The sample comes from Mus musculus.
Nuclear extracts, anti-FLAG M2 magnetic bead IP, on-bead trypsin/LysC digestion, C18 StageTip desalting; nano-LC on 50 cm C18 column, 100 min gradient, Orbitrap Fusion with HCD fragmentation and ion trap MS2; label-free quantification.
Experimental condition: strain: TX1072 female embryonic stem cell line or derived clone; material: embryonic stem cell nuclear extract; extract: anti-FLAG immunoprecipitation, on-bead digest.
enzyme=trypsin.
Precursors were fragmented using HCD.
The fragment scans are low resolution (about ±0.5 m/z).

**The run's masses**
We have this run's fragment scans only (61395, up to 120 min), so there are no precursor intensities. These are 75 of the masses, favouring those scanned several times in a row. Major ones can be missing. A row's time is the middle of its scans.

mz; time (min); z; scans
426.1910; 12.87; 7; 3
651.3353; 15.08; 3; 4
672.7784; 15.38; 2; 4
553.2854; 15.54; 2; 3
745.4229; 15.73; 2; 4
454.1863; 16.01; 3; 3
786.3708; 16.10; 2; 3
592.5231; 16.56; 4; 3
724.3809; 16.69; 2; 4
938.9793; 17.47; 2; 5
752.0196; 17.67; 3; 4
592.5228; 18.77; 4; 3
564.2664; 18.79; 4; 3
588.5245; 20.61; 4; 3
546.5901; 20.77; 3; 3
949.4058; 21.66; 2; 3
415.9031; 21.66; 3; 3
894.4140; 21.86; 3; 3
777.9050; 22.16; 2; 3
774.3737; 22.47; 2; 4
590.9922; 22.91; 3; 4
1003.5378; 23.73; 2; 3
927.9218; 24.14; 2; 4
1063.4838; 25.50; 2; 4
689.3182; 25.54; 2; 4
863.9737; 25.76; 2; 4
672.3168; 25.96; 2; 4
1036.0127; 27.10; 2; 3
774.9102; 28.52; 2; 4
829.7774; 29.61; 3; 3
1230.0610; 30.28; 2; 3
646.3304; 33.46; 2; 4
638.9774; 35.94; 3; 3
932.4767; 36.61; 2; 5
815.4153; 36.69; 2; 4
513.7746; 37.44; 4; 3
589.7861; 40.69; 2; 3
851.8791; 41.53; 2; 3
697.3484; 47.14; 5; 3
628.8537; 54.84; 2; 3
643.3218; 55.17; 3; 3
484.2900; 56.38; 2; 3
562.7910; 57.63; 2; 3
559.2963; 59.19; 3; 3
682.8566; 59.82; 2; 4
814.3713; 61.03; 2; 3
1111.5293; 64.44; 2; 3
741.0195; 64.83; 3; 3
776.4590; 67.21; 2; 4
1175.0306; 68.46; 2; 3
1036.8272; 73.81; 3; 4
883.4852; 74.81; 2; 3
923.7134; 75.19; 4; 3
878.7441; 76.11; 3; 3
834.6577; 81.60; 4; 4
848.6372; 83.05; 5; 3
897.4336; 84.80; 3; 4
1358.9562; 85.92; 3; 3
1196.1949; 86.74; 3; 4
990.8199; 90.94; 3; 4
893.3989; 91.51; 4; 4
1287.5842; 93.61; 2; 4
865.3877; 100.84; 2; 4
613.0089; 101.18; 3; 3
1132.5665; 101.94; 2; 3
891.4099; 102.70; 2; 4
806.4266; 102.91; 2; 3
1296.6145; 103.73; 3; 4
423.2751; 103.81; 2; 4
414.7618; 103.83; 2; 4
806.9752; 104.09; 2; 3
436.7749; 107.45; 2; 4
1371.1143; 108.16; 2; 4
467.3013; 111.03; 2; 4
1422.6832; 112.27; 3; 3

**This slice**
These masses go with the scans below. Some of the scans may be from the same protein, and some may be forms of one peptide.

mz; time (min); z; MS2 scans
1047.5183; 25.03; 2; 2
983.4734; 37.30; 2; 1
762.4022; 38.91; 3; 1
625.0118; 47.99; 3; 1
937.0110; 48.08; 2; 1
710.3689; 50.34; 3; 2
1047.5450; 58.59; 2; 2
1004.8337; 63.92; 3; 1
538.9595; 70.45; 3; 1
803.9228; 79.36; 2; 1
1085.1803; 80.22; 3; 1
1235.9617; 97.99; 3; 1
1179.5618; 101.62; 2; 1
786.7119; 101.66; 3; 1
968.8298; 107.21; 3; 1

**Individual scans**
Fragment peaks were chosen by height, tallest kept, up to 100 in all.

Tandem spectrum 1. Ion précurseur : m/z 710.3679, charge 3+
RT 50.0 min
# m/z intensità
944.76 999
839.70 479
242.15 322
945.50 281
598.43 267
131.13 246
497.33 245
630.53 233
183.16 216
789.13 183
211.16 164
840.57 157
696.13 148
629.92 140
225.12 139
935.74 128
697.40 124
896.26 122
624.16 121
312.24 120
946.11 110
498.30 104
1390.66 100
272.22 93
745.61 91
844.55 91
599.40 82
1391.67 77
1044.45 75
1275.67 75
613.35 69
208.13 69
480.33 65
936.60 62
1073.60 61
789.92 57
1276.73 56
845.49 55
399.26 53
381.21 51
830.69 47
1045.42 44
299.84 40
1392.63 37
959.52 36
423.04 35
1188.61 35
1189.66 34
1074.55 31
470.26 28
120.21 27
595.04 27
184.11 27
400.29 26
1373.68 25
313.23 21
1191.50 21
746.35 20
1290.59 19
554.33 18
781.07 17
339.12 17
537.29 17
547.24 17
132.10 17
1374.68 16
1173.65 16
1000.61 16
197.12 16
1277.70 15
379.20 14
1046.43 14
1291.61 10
Peak annotations: y2 +PR = 272.22; y4 +PK = 497.33; y5 +T = 598.43; y5++ = 299.84; y6 +V = 697.40; y7 +F = 844.55; y8 +D = 959.52; y9 +N = 1073.60; y10 +D = 1188.61; y10++ = 595.04; y11 +S = 1275.67; y12 +D = 1390.66; y12++ = 696.13; y13++ +V = 745.61; y14++ +S = 789.13; y15++ +T = 839.70; y16++ +L = 896.26; y17++ +P = 944.76; b2 +LQ = 242.15; y12-NH3 = 1373.68; b2-NH3 = 225.12; F immonium = 120.21; y4 iso1 = 498.30; y5 iso1 = 599.40; y7 iso1 = 845.49; y9 iso1 = 1074.55; y11 iso1 = 1276.73; y12-NH3 iso1 = 1374.68; y12 iso1 = 1391.67
Best candidate: LQPLTSVDSDNDFVTPKPR (very high, 99%)

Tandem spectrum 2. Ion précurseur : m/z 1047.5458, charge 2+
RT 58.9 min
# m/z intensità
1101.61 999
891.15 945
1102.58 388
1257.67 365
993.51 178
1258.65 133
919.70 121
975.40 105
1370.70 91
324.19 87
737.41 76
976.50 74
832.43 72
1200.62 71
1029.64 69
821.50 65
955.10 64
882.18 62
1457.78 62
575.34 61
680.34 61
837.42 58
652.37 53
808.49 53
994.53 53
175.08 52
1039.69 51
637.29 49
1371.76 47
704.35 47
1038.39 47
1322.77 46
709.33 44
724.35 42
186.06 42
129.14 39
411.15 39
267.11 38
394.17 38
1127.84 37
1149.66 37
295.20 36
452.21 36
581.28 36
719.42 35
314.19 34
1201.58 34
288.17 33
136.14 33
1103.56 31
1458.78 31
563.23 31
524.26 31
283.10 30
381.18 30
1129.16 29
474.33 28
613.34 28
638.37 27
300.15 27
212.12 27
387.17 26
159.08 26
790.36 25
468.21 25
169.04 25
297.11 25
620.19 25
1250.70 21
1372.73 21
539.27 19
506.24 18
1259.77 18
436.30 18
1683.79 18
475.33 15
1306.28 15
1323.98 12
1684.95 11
Peak annotations: y1 +R = 175.08; y2 +L = 288.17; y3 +V = 387.17; y4 +S = 474.33; y5 +T = 575.34; y6 +E = 704.35; y7 +Q = 832.43; y10 +PTA = 1101.61; y11 +V = 1200.62; y12 +G = 1257.67; y13 +L = 1370.70; y14 +S = 1457.78; y17++ +PPE = 891.15; y18++ +G = 919.70; y19++ +A = 955.10; b2 +GQ = 186.06; b4 +AG = 314.19; b5 +P = 411.15; b7 +PE = 637.29; b8 +S = 724.35; b9 +L = 837.42; b11 +GV = 993.51; b2-NH3 = 169.04; b4-NH3 = 297.11; b5-NH3 = 394.17; b7-NH3 = 620.19; b11-H2O = 975.40; b11 iso1 = 994.53; y10 iso1 = 1102.58; y11 iso1 = 1201.58; y12 iso1 = 1258.65; y13 iso1 = 1371.76; y14 iso1 = 1458.78
Best candidate: GQAGPPESLGVPTAQETSVLR (very high, 99%)

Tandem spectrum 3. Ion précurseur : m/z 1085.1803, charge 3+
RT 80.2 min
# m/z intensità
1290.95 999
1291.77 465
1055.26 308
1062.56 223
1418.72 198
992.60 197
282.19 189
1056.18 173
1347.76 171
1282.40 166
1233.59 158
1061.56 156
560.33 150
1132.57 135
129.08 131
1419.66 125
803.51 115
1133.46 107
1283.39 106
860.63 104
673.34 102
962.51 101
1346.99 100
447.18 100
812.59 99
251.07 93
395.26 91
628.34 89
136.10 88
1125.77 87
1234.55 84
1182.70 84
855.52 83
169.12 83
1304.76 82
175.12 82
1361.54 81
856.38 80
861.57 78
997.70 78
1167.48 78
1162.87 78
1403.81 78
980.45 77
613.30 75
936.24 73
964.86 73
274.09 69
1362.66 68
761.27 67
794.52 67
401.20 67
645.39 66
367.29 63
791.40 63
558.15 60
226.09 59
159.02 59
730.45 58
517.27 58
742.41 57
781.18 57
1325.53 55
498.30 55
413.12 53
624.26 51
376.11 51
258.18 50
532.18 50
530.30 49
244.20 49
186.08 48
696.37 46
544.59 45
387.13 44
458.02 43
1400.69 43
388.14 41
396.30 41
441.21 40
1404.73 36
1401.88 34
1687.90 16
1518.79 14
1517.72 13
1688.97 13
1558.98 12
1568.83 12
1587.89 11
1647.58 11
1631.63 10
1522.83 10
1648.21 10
Peak annotations: y1 +R = 175.12; y3 +LI = 401.20; y4 +E = 530.30; y6 +EA = 730.45; y9 +DDT = 1061.56; y10 +A = 1132.57; y11 +T = 1233.59; y12 +A = 1304.76; y13 +G = 1361.54; y14 +G = 1418.72; y15 +V = 1517.72; y17 +GL = 1687.90; y25++ = 1325.53; b2 +EK = 258.18; b5 +TAS = 517.27; b7++ +SE = 367.29; b15++ = 812.59; y14-H2O = 1400.69; y27-H2O++ = 1403.81; b15-H2O++ = 803.51; y10 iso1 = 1133.46; y11 iso1 = 1234.55; y14-H2O iso1 = 1401.88; y14 iso1 = 1419.66; y15 iso1 = 1518.79; y17 iso1 = 1688.97
Best candidate: EKTASSETTMEEELGLVGGATADDTEAELIR (very high, 99%)

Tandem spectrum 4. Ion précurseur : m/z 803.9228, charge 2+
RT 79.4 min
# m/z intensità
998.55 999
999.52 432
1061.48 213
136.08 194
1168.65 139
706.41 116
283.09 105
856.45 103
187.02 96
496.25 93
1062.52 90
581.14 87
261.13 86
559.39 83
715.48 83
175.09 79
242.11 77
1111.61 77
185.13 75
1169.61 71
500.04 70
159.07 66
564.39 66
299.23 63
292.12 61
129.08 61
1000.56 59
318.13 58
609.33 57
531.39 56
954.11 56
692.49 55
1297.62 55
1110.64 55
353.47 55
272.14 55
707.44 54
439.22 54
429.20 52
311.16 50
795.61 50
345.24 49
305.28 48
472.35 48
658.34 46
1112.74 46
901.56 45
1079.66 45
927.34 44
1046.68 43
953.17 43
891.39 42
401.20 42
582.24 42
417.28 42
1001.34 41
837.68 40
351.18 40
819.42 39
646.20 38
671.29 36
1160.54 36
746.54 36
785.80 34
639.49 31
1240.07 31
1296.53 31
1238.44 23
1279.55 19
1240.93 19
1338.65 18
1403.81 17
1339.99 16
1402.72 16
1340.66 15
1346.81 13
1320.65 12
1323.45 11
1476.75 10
Peak annotations: y1 +R = 175.09; y2 +P = 272.14; y4 +SL = 472.35; y5 +S = 559.39; y6 +V = 658.34; y7 +G = 715.48; y8 +W = 901.56; y9 +P = 998.55; y10 +L = 1111.61; y11 +G = 1168.65; b2 +FY = 311.16; b3 +Q = 439.22; b4 +G = 496.25; b5 +L = 609.33; b6 +P = 706.41; a2 = 283.09; Y immonium = 136.08; W immonium = 159.07; b6 iso1 = 707.44; y9 iso1 = 999.52; y10 iso1 = 1112.74; y11 iso1 = 1169.61
Best candidate: FYQGLPWGVSSLPR (very high, 99%)

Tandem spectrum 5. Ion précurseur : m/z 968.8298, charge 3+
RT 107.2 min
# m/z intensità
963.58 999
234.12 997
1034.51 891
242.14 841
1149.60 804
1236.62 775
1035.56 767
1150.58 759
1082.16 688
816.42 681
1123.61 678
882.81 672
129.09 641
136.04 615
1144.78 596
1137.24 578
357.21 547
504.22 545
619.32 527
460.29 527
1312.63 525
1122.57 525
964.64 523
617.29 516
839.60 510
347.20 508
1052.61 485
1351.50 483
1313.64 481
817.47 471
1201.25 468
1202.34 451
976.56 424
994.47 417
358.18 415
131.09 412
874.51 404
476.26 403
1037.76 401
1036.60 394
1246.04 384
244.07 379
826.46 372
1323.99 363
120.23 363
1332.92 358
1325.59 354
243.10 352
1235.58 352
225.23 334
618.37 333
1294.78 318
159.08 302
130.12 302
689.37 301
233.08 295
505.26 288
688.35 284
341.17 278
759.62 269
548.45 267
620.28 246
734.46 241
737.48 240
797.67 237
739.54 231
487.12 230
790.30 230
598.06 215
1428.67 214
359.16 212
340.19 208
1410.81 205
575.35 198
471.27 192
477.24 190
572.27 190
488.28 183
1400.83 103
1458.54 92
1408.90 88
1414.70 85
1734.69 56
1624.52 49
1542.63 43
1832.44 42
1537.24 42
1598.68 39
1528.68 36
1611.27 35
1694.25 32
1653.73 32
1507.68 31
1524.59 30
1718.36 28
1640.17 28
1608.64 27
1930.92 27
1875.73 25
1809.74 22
Peak annotations: y2 +SK = 234.12; y3 +I = 347.20; y4 +L = 460.29; y7 +ENL = 816.42; y8 +F = 963.58; y9 +A = 1034.51; y10 +D = 1149.60; y10++ = 575.35; y11 +Y = 1312.63; y19++ = 1144.78; y20++ +I = 1201.25; b2 +IQ = 242.14; b3 +D = 357.21; b4 +F = 504.22; b5 +I = 617.29; b7 +KE = 874.51; b9 +TF = 1122.57; b10 +I = 1235.58; b12++ +QN = 739.54; y1-H2O = 129.09; b3-NH3 = 340.19; b4-NH3 = 487.12; F immonium = 120.23; Y immonium = 136.04; y8 iso1 = 964.64; y11 iso1 = 1313.64
Best candidate: IQDFIKETFIQNDYDAFENLLISK (very high, 99%)

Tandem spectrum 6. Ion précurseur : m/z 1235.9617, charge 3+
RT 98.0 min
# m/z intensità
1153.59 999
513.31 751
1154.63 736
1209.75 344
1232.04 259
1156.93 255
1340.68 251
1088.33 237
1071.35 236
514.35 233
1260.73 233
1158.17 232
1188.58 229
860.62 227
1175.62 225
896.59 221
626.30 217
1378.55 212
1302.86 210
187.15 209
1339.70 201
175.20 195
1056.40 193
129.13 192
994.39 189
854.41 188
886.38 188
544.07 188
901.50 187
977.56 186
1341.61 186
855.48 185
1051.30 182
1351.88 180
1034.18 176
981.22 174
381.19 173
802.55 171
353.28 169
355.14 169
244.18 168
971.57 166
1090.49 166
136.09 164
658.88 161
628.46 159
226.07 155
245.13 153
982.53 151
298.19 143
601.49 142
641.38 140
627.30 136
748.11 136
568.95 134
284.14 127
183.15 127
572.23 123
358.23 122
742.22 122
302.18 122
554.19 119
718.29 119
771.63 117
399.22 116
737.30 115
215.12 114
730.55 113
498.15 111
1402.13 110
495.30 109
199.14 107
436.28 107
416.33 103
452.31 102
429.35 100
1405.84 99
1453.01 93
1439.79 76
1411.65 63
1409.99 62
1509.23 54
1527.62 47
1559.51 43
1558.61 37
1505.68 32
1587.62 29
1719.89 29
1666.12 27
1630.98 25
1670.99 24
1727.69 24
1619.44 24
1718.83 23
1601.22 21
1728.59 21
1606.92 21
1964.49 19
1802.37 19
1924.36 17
Peak annotations: none made
Best candidate: unidentified

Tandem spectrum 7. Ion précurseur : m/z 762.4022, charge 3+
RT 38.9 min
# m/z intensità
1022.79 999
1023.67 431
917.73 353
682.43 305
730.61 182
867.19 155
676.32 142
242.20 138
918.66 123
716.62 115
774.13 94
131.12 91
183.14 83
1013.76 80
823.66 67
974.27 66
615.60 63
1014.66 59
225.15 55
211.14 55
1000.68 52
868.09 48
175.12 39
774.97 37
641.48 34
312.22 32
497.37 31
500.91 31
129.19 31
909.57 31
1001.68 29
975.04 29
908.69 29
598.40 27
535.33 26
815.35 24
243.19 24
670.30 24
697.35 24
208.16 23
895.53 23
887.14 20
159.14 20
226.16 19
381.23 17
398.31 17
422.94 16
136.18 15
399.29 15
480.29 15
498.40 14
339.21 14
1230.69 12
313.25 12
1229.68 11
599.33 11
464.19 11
Against scan 1, this peptide measures about 156.10 Da heavier. Recurring here: scan 1's b2. Shifted by that mass, divided by the ion's charge: scan 1's y7 to 1000.68 (y8 here), y9 to 1229.68 (y10 here), y12++ to 774.13 (y13++ here), y13++ to 823.66 (y14++ here), y14++ to 867.19 (y15++ here).
Peak annotations: y1 +R = 175.12; y8 = 1000.68; y8++ = 500.91; y10 +ND = 1229.68; y10++ = 615.60; y12++ +SD = 716.62; y13++ +D = 774.13; y14++ +V = 823.66; y15++ +S = 867.19; y16++ +T = 917.73; y17++ +L = 974.27; y18++ +P = 1022.79; y18+++ = 682.43; b2 +LQ = 242.20; b3 +P = 339.21; y18-H2O++ = 1013.76; y18-H2O+++ = 676.32; b2-NH3 = 225.15; b5-H2O = 535.33; y8 iso1 = 1001.68
Best candidate: LQPLTSVDSDNDFVTPKPRR (very high, 99%)

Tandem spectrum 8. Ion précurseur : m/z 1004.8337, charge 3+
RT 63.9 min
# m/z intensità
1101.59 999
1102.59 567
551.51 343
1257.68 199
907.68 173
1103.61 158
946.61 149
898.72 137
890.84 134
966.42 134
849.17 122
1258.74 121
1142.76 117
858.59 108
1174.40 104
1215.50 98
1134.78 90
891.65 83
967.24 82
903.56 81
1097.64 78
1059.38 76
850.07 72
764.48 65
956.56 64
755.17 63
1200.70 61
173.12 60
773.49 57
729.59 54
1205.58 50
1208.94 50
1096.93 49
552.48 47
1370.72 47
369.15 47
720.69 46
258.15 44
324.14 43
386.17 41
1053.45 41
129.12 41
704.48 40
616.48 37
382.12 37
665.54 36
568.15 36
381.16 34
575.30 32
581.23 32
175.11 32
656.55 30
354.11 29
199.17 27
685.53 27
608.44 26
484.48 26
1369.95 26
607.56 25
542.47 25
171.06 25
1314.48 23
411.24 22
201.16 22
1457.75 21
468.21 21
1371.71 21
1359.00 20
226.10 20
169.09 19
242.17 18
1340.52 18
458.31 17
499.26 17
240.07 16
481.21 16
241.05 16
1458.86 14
Compared with scan 2, the neutral mass is about 918.40 Da heavier. Recurring here: scan 2's y1, y5, y6, y10, y11 and y17++.
Peak annotations: y1 +R = 175.11; y5 = 575.30; y6 +E = 704.48; y8 +AQ = 903.56; y10 +PT = 1101.59; y10++ = 551.51; y11 +V = 1200.70; y17++ = 890.84; y23++ = 1174.40; b2 +QE = 258.15; b3 +Q = 386.17; b4 +L = 499.26; b7-H3PO4++ = 411.24; b11-NH3 = 1215.50; b12-H3PO4++ = 616.48; b17-NH3++ = 898.72; b18-H3PO4++ = 907.68; y12 or y24++ = 1257.68; y10 iso1 = 1102.59
Best candidate: QEQLS(ph)PRGQAGPPESLGVPTAQETSVLR (very high, 98%)

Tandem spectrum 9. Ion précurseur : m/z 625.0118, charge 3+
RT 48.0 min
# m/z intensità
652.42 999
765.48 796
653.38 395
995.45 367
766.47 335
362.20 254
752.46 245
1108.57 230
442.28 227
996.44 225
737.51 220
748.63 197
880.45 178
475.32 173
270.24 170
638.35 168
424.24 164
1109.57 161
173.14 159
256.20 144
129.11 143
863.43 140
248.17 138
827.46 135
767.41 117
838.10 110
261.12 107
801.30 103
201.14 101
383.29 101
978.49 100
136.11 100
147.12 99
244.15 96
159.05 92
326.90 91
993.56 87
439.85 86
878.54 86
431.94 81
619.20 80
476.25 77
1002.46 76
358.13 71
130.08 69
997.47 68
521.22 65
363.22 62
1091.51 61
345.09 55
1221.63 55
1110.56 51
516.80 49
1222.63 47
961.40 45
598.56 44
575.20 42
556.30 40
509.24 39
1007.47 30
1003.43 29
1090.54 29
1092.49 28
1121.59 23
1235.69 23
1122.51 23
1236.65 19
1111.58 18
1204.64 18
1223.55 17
Peak annotations: y1 +K = 147.12; y2 +T = 248.17; y3 +N = 362.20; y4 +I = 475.32; y5 +Y = 638.35; y6 +N = 752.46; y7 +Q = 880.45; y8 +D = 995.45; y9 +L = 1108.57; y10 +I = 1221.63; b4 = 442.28; b5++ +P = 270.24; b6 +L = 652.42; b6++ = 326.90; b7 +I = 765.48; b7++ = 383.29; b8 +L = 878.54; b8++ = 439.85; b9 +D = 993.56; b10 +Q = 1121.59; b11 +N = 1235.69; y7-NH3 = 863.43; y8-NH3 = 978.49; y9-H2O = 1090.54; y9-NH3 = 1091.51; b4-H2O = 424.24; b5-H2O = 521.22; a7 = 737.51; a1 or y1-H2O = 129.11; p-H2O+++ = 619.20; Y immonium = 136.11; y3 iso1 = 363.22; b6 iso1 = 653.38; b7 iso1 = 766.47; y8 iso1 = 996.44; y9-NH3 iso1 = 1092.49; y9 iso1 = 1109.57; y10 iso1 = 1222.63; b11 iso1 = 1236.65
Best candidate: RTPSPLILDQNYINTK (very high, 99%)

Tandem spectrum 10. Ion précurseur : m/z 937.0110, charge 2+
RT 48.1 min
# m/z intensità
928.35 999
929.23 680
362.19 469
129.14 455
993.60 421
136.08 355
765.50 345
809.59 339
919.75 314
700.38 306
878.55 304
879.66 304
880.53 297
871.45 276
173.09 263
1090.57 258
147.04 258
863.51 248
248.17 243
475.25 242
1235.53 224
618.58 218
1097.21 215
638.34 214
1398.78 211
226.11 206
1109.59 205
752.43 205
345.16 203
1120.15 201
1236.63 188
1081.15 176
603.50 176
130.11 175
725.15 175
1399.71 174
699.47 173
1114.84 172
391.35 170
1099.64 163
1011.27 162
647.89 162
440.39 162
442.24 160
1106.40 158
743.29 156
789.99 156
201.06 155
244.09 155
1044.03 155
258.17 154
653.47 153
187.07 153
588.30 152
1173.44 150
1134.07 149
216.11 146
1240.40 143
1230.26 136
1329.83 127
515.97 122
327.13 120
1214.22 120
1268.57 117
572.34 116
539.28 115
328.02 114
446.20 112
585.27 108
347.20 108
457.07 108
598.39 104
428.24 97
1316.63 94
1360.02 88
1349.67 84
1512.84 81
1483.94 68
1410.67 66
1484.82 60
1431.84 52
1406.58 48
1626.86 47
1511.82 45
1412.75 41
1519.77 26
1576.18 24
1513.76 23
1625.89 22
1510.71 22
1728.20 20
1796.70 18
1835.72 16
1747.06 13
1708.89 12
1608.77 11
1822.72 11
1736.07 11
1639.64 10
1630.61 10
Same neutral mass as scan 9, in a different charge state and at about the same time. Recurring here: scan 9's b9, b11, y1, y2, y3, y4, y5 and y6.
Peak annotations: y1 +K = 147.04; y2 +T = 248.17; y3 +N = 362.19; y4 +I = 475.25; y5 +Y = 638.34; y6 +N = 752.43; y12 = 1431.84; b2 +RT = 258.17; b4 +PS = 442.24; b5 +P = 539.28; b7 +LI = 765.50; b8 +L = 878.55; b9 +D = 993.60; b11 +QN = 1235.53; b11++ = 618.58; b12 +Y = 1398.78; b13 +I = 1511.82; b14 +N = 1625.89; y3-NH3 = 345.16; y9-H2O = 1090.57; b14-NH3 = 1608.77; b15-H2O = 1708.89; a1 = 129.14; a3 = 327.13; a13 = 1483.94; p-H2O++ = 928.35; Y immonium = 136.08; b11 iso1 = 1236.63; b12 iso1 = 1399.71
Best candidate: RTPSPLILDQNYINTK (very high, 99%)

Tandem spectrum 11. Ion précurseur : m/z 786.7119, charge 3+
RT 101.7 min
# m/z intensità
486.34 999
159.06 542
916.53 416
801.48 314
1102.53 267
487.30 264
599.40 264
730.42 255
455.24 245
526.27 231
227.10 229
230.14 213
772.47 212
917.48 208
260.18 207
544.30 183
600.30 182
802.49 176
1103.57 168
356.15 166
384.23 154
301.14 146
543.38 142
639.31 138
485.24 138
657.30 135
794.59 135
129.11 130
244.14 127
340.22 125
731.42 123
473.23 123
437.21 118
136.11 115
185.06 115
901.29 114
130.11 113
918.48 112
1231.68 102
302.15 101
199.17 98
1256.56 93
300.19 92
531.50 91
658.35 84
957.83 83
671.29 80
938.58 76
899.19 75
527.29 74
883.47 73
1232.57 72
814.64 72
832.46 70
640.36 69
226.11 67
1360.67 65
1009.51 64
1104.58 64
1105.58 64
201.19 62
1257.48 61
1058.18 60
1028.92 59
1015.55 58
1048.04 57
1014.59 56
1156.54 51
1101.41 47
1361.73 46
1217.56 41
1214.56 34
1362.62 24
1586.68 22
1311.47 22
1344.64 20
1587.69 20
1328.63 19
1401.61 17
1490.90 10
Peak annotations: y2 +LK = 260.18; y4 +PE = 486.34; y5 +L = 599.40; y5++ = 300.19; y6 +M = 730.42; y7 +A = 801.48; y8 +D = 916.53; y9 +W = 1102.53; y10 +E = 1231.68; y11 +E = 1360.67; y13 +PE = 1586.68; b3 +SAA = 230.14; b4 +A = 301.14; b6 +TA = 473.23; b7 +A = 544.30; b8 +L = 657.30; b9 +D = 772.47; b13 = 1256.56; y1-H2O = 129.11; y10-NH3 = 1214.56; b5-H2O = 384.23; b6-H2O = 455.24; b7-H2O = 526.27; b8-H2O = 639.31; y4 iso1 = 487.30; b7-H2O iso1 = 527.29; b8-H2O iso1 = 640.36; y6 iso1 = 731.42; y7 iso1 = 802.49; y8 iso1 = 917.48; y9 iso1 = 1103.57; y10 iso1 = 1232.57; b13 iso1 = 1257.48; y11 iso1 = 1361.73; y13 iso1 = 1587.69
Best candidate: SAAATAALDPEEEWDAMLPELK (very high, 99%)

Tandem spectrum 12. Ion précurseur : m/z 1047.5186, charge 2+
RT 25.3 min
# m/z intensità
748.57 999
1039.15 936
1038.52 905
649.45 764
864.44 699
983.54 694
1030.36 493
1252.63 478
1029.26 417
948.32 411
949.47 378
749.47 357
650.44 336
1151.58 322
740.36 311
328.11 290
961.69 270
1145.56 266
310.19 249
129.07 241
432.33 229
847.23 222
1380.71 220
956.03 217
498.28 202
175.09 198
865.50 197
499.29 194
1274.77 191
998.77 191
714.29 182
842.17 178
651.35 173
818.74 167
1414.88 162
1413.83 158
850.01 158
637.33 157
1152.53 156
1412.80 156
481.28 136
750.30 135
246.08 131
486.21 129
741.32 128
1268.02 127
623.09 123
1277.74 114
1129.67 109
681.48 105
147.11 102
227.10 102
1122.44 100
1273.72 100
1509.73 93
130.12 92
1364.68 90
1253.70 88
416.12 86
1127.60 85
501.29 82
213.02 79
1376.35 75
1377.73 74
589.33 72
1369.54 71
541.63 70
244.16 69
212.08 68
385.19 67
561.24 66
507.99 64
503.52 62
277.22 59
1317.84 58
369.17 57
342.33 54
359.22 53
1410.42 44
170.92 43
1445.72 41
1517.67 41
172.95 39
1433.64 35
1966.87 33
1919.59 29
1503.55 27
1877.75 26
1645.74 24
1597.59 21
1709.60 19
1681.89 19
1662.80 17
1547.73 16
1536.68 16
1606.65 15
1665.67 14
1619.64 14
Peak annotations: y1 +R = 175.09; y2 +A = 246.08; y4 +SV = 432.33; y5 +E = 561.24; y11 = 1151.58; y12 +T = 1252.63; y13 +Q = 1380.71; y14 +E = 1509.73; y18++ = 948.32; y19++ +A = 983.54; b3 +KAQ = 328.11; b4 +G = 385.19; b5 +L = 498.28; b7 +SE = 714.29; b10 +QTS = 1030.36; b11 +D = 1145.56; b16 = 1662.80; y18-NH3 = 1877.75; b3-H2O = 310.19; b5-NH3 = 481.28; b11-H2O = 1127.60; b16-NH3 = 1645.74; p-H2O++ = 1038.52; y11 iso1 = 1152.53; y12 iso1 = 1253.70
Best candidate: KAQGLSEQTSDTSSLESVAR (very high, 99%)

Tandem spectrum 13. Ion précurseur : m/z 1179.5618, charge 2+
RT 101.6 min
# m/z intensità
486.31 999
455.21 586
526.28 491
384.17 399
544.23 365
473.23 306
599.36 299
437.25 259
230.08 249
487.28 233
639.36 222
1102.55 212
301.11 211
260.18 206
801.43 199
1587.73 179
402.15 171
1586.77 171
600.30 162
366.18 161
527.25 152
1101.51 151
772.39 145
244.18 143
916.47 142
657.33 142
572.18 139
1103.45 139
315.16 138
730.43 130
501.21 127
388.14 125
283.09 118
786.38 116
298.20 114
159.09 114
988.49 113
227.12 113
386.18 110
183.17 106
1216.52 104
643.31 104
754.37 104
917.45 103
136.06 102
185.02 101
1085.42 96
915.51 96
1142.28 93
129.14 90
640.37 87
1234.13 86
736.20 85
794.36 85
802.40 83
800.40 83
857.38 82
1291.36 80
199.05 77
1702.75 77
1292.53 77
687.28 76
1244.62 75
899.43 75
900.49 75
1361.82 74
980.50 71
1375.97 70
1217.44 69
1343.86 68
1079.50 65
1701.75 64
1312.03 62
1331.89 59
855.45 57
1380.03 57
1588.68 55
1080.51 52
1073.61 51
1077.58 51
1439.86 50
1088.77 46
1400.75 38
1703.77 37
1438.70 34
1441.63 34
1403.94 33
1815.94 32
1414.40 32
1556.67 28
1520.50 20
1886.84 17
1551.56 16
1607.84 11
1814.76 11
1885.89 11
Same neutral mass as scan 11, in a different charge state and at about the same time. Recurring here: that scan's y2, y4, y5, y6, y7, y8, y9 and y13.
Peak annotations: y2 +LK = 260.18; y4 +PE = 486.31; y5 +L = 599.36; y6 +M = 730.43; y7 +A = 801.43; y8 +D = 916.47; y9 +W = 1102.55; y13 = 1586.77; y13++ = 794.36; y14 +D = 1701.75; y15 +L = 1814.76; y16 +A = 1885.89; b3 +SAA = 230.08; b4 +A = 301.11; b5 +T = 402.15; b6 +A = 473.23; b7 +A = 544.23; b8 +L = 657.33; b9 +D = 772.39; y1-H2O = 129.14; y8-NH3 = 899.43; y9-NH3 = 1085.42; b4-H2O = 283.09; b5-H2O = 384.17; b6-H2O = 455.21; b7-H2O = 526.28; b8-H2O = 639.36; b9-H2O = 754.37; b11-H2O = 980.50; y4 iso1 = 487.28; b7-H2O iso1 = 527.25; b8-H2O iso1 = 640.37; y7 iso1 = 802.40; y8 iso1 = 917.45; y9 iso1 = 1103.45; y13 iso1 = 1587.73; y14 iso1 = 1702.75
Best candidate: SAAATAALDPEEEWDAMLPELK (very high, 99%)

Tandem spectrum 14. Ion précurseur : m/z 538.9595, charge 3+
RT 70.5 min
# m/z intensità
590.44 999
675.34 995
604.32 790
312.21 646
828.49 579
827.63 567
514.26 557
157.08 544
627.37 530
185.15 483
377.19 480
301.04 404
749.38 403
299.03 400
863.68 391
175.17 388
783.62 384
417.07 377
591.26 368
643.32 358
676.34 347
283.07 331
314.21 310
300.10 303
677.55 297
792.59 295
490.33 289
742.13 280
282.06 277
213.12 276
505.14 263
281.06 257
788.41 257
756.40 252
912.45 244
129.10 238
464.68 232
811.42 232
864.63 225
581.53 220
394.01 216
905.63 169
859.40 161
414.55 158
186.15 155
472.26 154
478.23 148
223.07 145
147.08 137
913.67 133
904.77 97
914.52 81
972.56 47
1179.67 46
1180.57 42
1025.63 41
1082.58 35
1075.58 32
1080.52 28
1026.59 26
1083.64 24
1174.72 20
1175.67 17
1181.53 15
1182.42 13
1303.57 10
Peak annotations: y1 +R = 175.17; y3 +SD = 377.19; y4 +I = 490.33; y5 +N = 604.32; y6 +A = 675.34; y7 +I = 788.41; y8 +A = 859.40; y9 +L = 972.56; y10 +C = 1075.58; y11 +V = 1174.72; b2 +LA = 185.15; b6 = 643.32; b7 +L = 756.40; b8++ +A = 414.55; y4-H2O = 472.26; y1-H2O or a2 = 157.08; y6 iso1 = 676.34; y11 iso1 = 1175.67
Best candidate: LAQQVCLAIANISDR (very high, 99%)

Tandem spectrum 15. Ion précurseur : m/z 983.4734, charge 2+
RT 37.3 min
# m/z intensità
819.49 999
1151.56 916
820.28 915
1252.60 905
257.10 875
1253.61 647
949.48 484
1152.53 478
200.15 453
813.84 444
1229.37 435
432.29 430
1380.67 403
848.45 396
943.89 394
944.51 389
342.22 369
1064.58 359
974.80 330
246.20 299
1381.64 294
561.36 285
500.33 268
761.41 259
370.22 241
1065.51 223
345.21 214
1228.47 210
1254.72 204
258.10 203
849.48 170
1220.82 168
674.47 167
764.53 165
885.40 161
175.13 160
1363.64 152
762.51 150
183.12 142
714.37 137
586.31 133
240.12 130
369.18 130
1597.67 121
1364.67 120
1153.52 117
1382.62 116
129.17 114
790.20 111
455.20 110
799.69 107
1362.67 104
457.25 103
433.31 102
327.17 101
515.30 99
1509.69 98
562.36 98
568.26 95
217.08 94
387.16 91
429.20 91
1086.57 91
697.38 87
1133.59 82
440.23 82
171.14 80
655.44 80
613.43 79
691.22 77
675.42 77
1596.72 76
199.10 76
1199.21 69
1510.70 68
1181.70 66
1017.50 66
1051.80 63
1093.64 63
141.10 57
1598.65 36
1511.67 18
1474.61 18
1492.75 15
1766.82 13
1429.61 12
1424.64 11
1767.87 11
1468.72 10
Compared with scan 12, this peptide measures about 128.09 Da lighter. The peaks in common include scan 12's y1, y2, y4, y5, y11, y12, y13 and y14. Shifted by that mass: scan 12's b3 to 200.15 (b2 here), b4 to 257.10 (b3 here), b5 to 370.22 (b4 here), b7 to 586.31 (b6 here), b11 to 1017.50 (b10 here).
Peak annotations: y1 +R = 175.13; y2 +A = 246.20; y3 +V = 345.21; y4 +S = 432.29; y5 +E = 561.36; y6 +L = 674.47; y7 +S = 761.41; y8 +S = 848.45; y9 +T = 949.48; y10 +D = 1064.58; y11 +S = 1151.56; y12 +T = 1252.60; y13 +Q = 1380.67; y13++ = 691.22; y14 +E = 1509.69; y15 +S = 1596.72; y17 +GL = 1766.82; b2 +AQ = 200.15; b3 +G = 257.10; b4 +L = 370.22; b5 +S = 457.25; b6 +E = 586.31; b7 +Q = 714.37; b10 +TSD = 1017.50; y3-H2O = 327.17; y11-H2O = 1133.59; y13-H2O = 1362.67; y13-NH3 = 1363.64; y14-NH3 = 1492.75; b2-NH3 = 183.12; b3-NH3 = 240.12; b5-NH3 = 440.23; b6-H2O = 568.26; b7-NH3 = 697.38; b9-NH3 = 885.40; a4 = 342.22; a5 = 429.20; p-H2O++ = 974.80; y4 iso1 = 433.31; y5 iso1 = 562.36; y6 iso1 = 675.42; y7 iso1 = 762.51; y8 iso1 = 849.48; y10 iso1 = 1065.51; y11 iso1 = 1152.53; y12 iso1 = 1253.61; y13-NH3 iso1 = 1364.67; y13 iso1 = 1381.64; y14 iso1 = 1510.70; y17 iso1 = 1767.87
Best candidate: AQGLSEQTSDTSSLESVAR (very high, 99%)

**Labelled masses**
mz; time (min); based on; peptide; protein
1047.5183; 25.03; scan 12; KAQGLSEQTSDTSSLESVAR; Nfx1
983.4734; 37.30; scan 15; AQGLSEQTSDTSSLESVAR; Nfx1
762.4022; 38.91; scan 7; LQPLTSVDSDNDFVTPKPRR; Ncapd2
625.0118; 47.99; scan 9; RTPSPLILDQNYINTK; Ccnl1
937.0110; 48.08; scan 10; RTPSPLILDQNYINTK; Ccnl1
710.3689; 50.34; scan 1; LQPLTSVDSDNDFVTPKPR; Ncapd2
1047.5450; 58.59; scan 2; GQAGPPESLGVPTAQETSVLR; Ncor2
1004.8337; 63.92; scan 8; QEQLS(ph)PRGQAGPPESLGVPTAQETSVLR; Ncor2
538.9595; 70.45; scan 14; LAQQVCLAIANISDR; Ncapd2
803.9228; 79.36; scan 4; FYQGLPWGVSSLPR; Amer1
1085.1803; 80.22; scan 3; EKTASSETTMEEELGLVGGATADDTEAELIR; Ncapd2
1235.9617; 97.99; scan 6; unknown; -
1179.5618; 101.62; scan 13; SAAATAALDPEEEWDAMLPELK; Ncapd2
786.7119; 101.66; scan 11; SAAATAALDPEEEWDAMLPELK; Ncapd2
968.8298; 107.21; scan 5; IQDFIKETFIQNDYDAFENLLISK; Nlrp4f

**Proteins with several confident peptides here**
- Scans 1, 3, 7, 11, 13 and 14: 5 peptides of Condensin complex subunit 1 (Ncapd2, Q8K2Z4). These scans cover residues 466-487, 801-815, 957-987 and 1315-1334 of its 1392 residues.
- Scans 2 and 8: 2 peptides of Nuclear receptor corepressor 2 (Ncor2, F8VQL9). These scans cover residues 1175-1202 of its 2507 residues.
- Scans 12 and 15: 2 peptides of Transcriptional repressor NF-X1 (Nfx1, B1AY10). These scans cover residues 117-136 of its 1114 residues.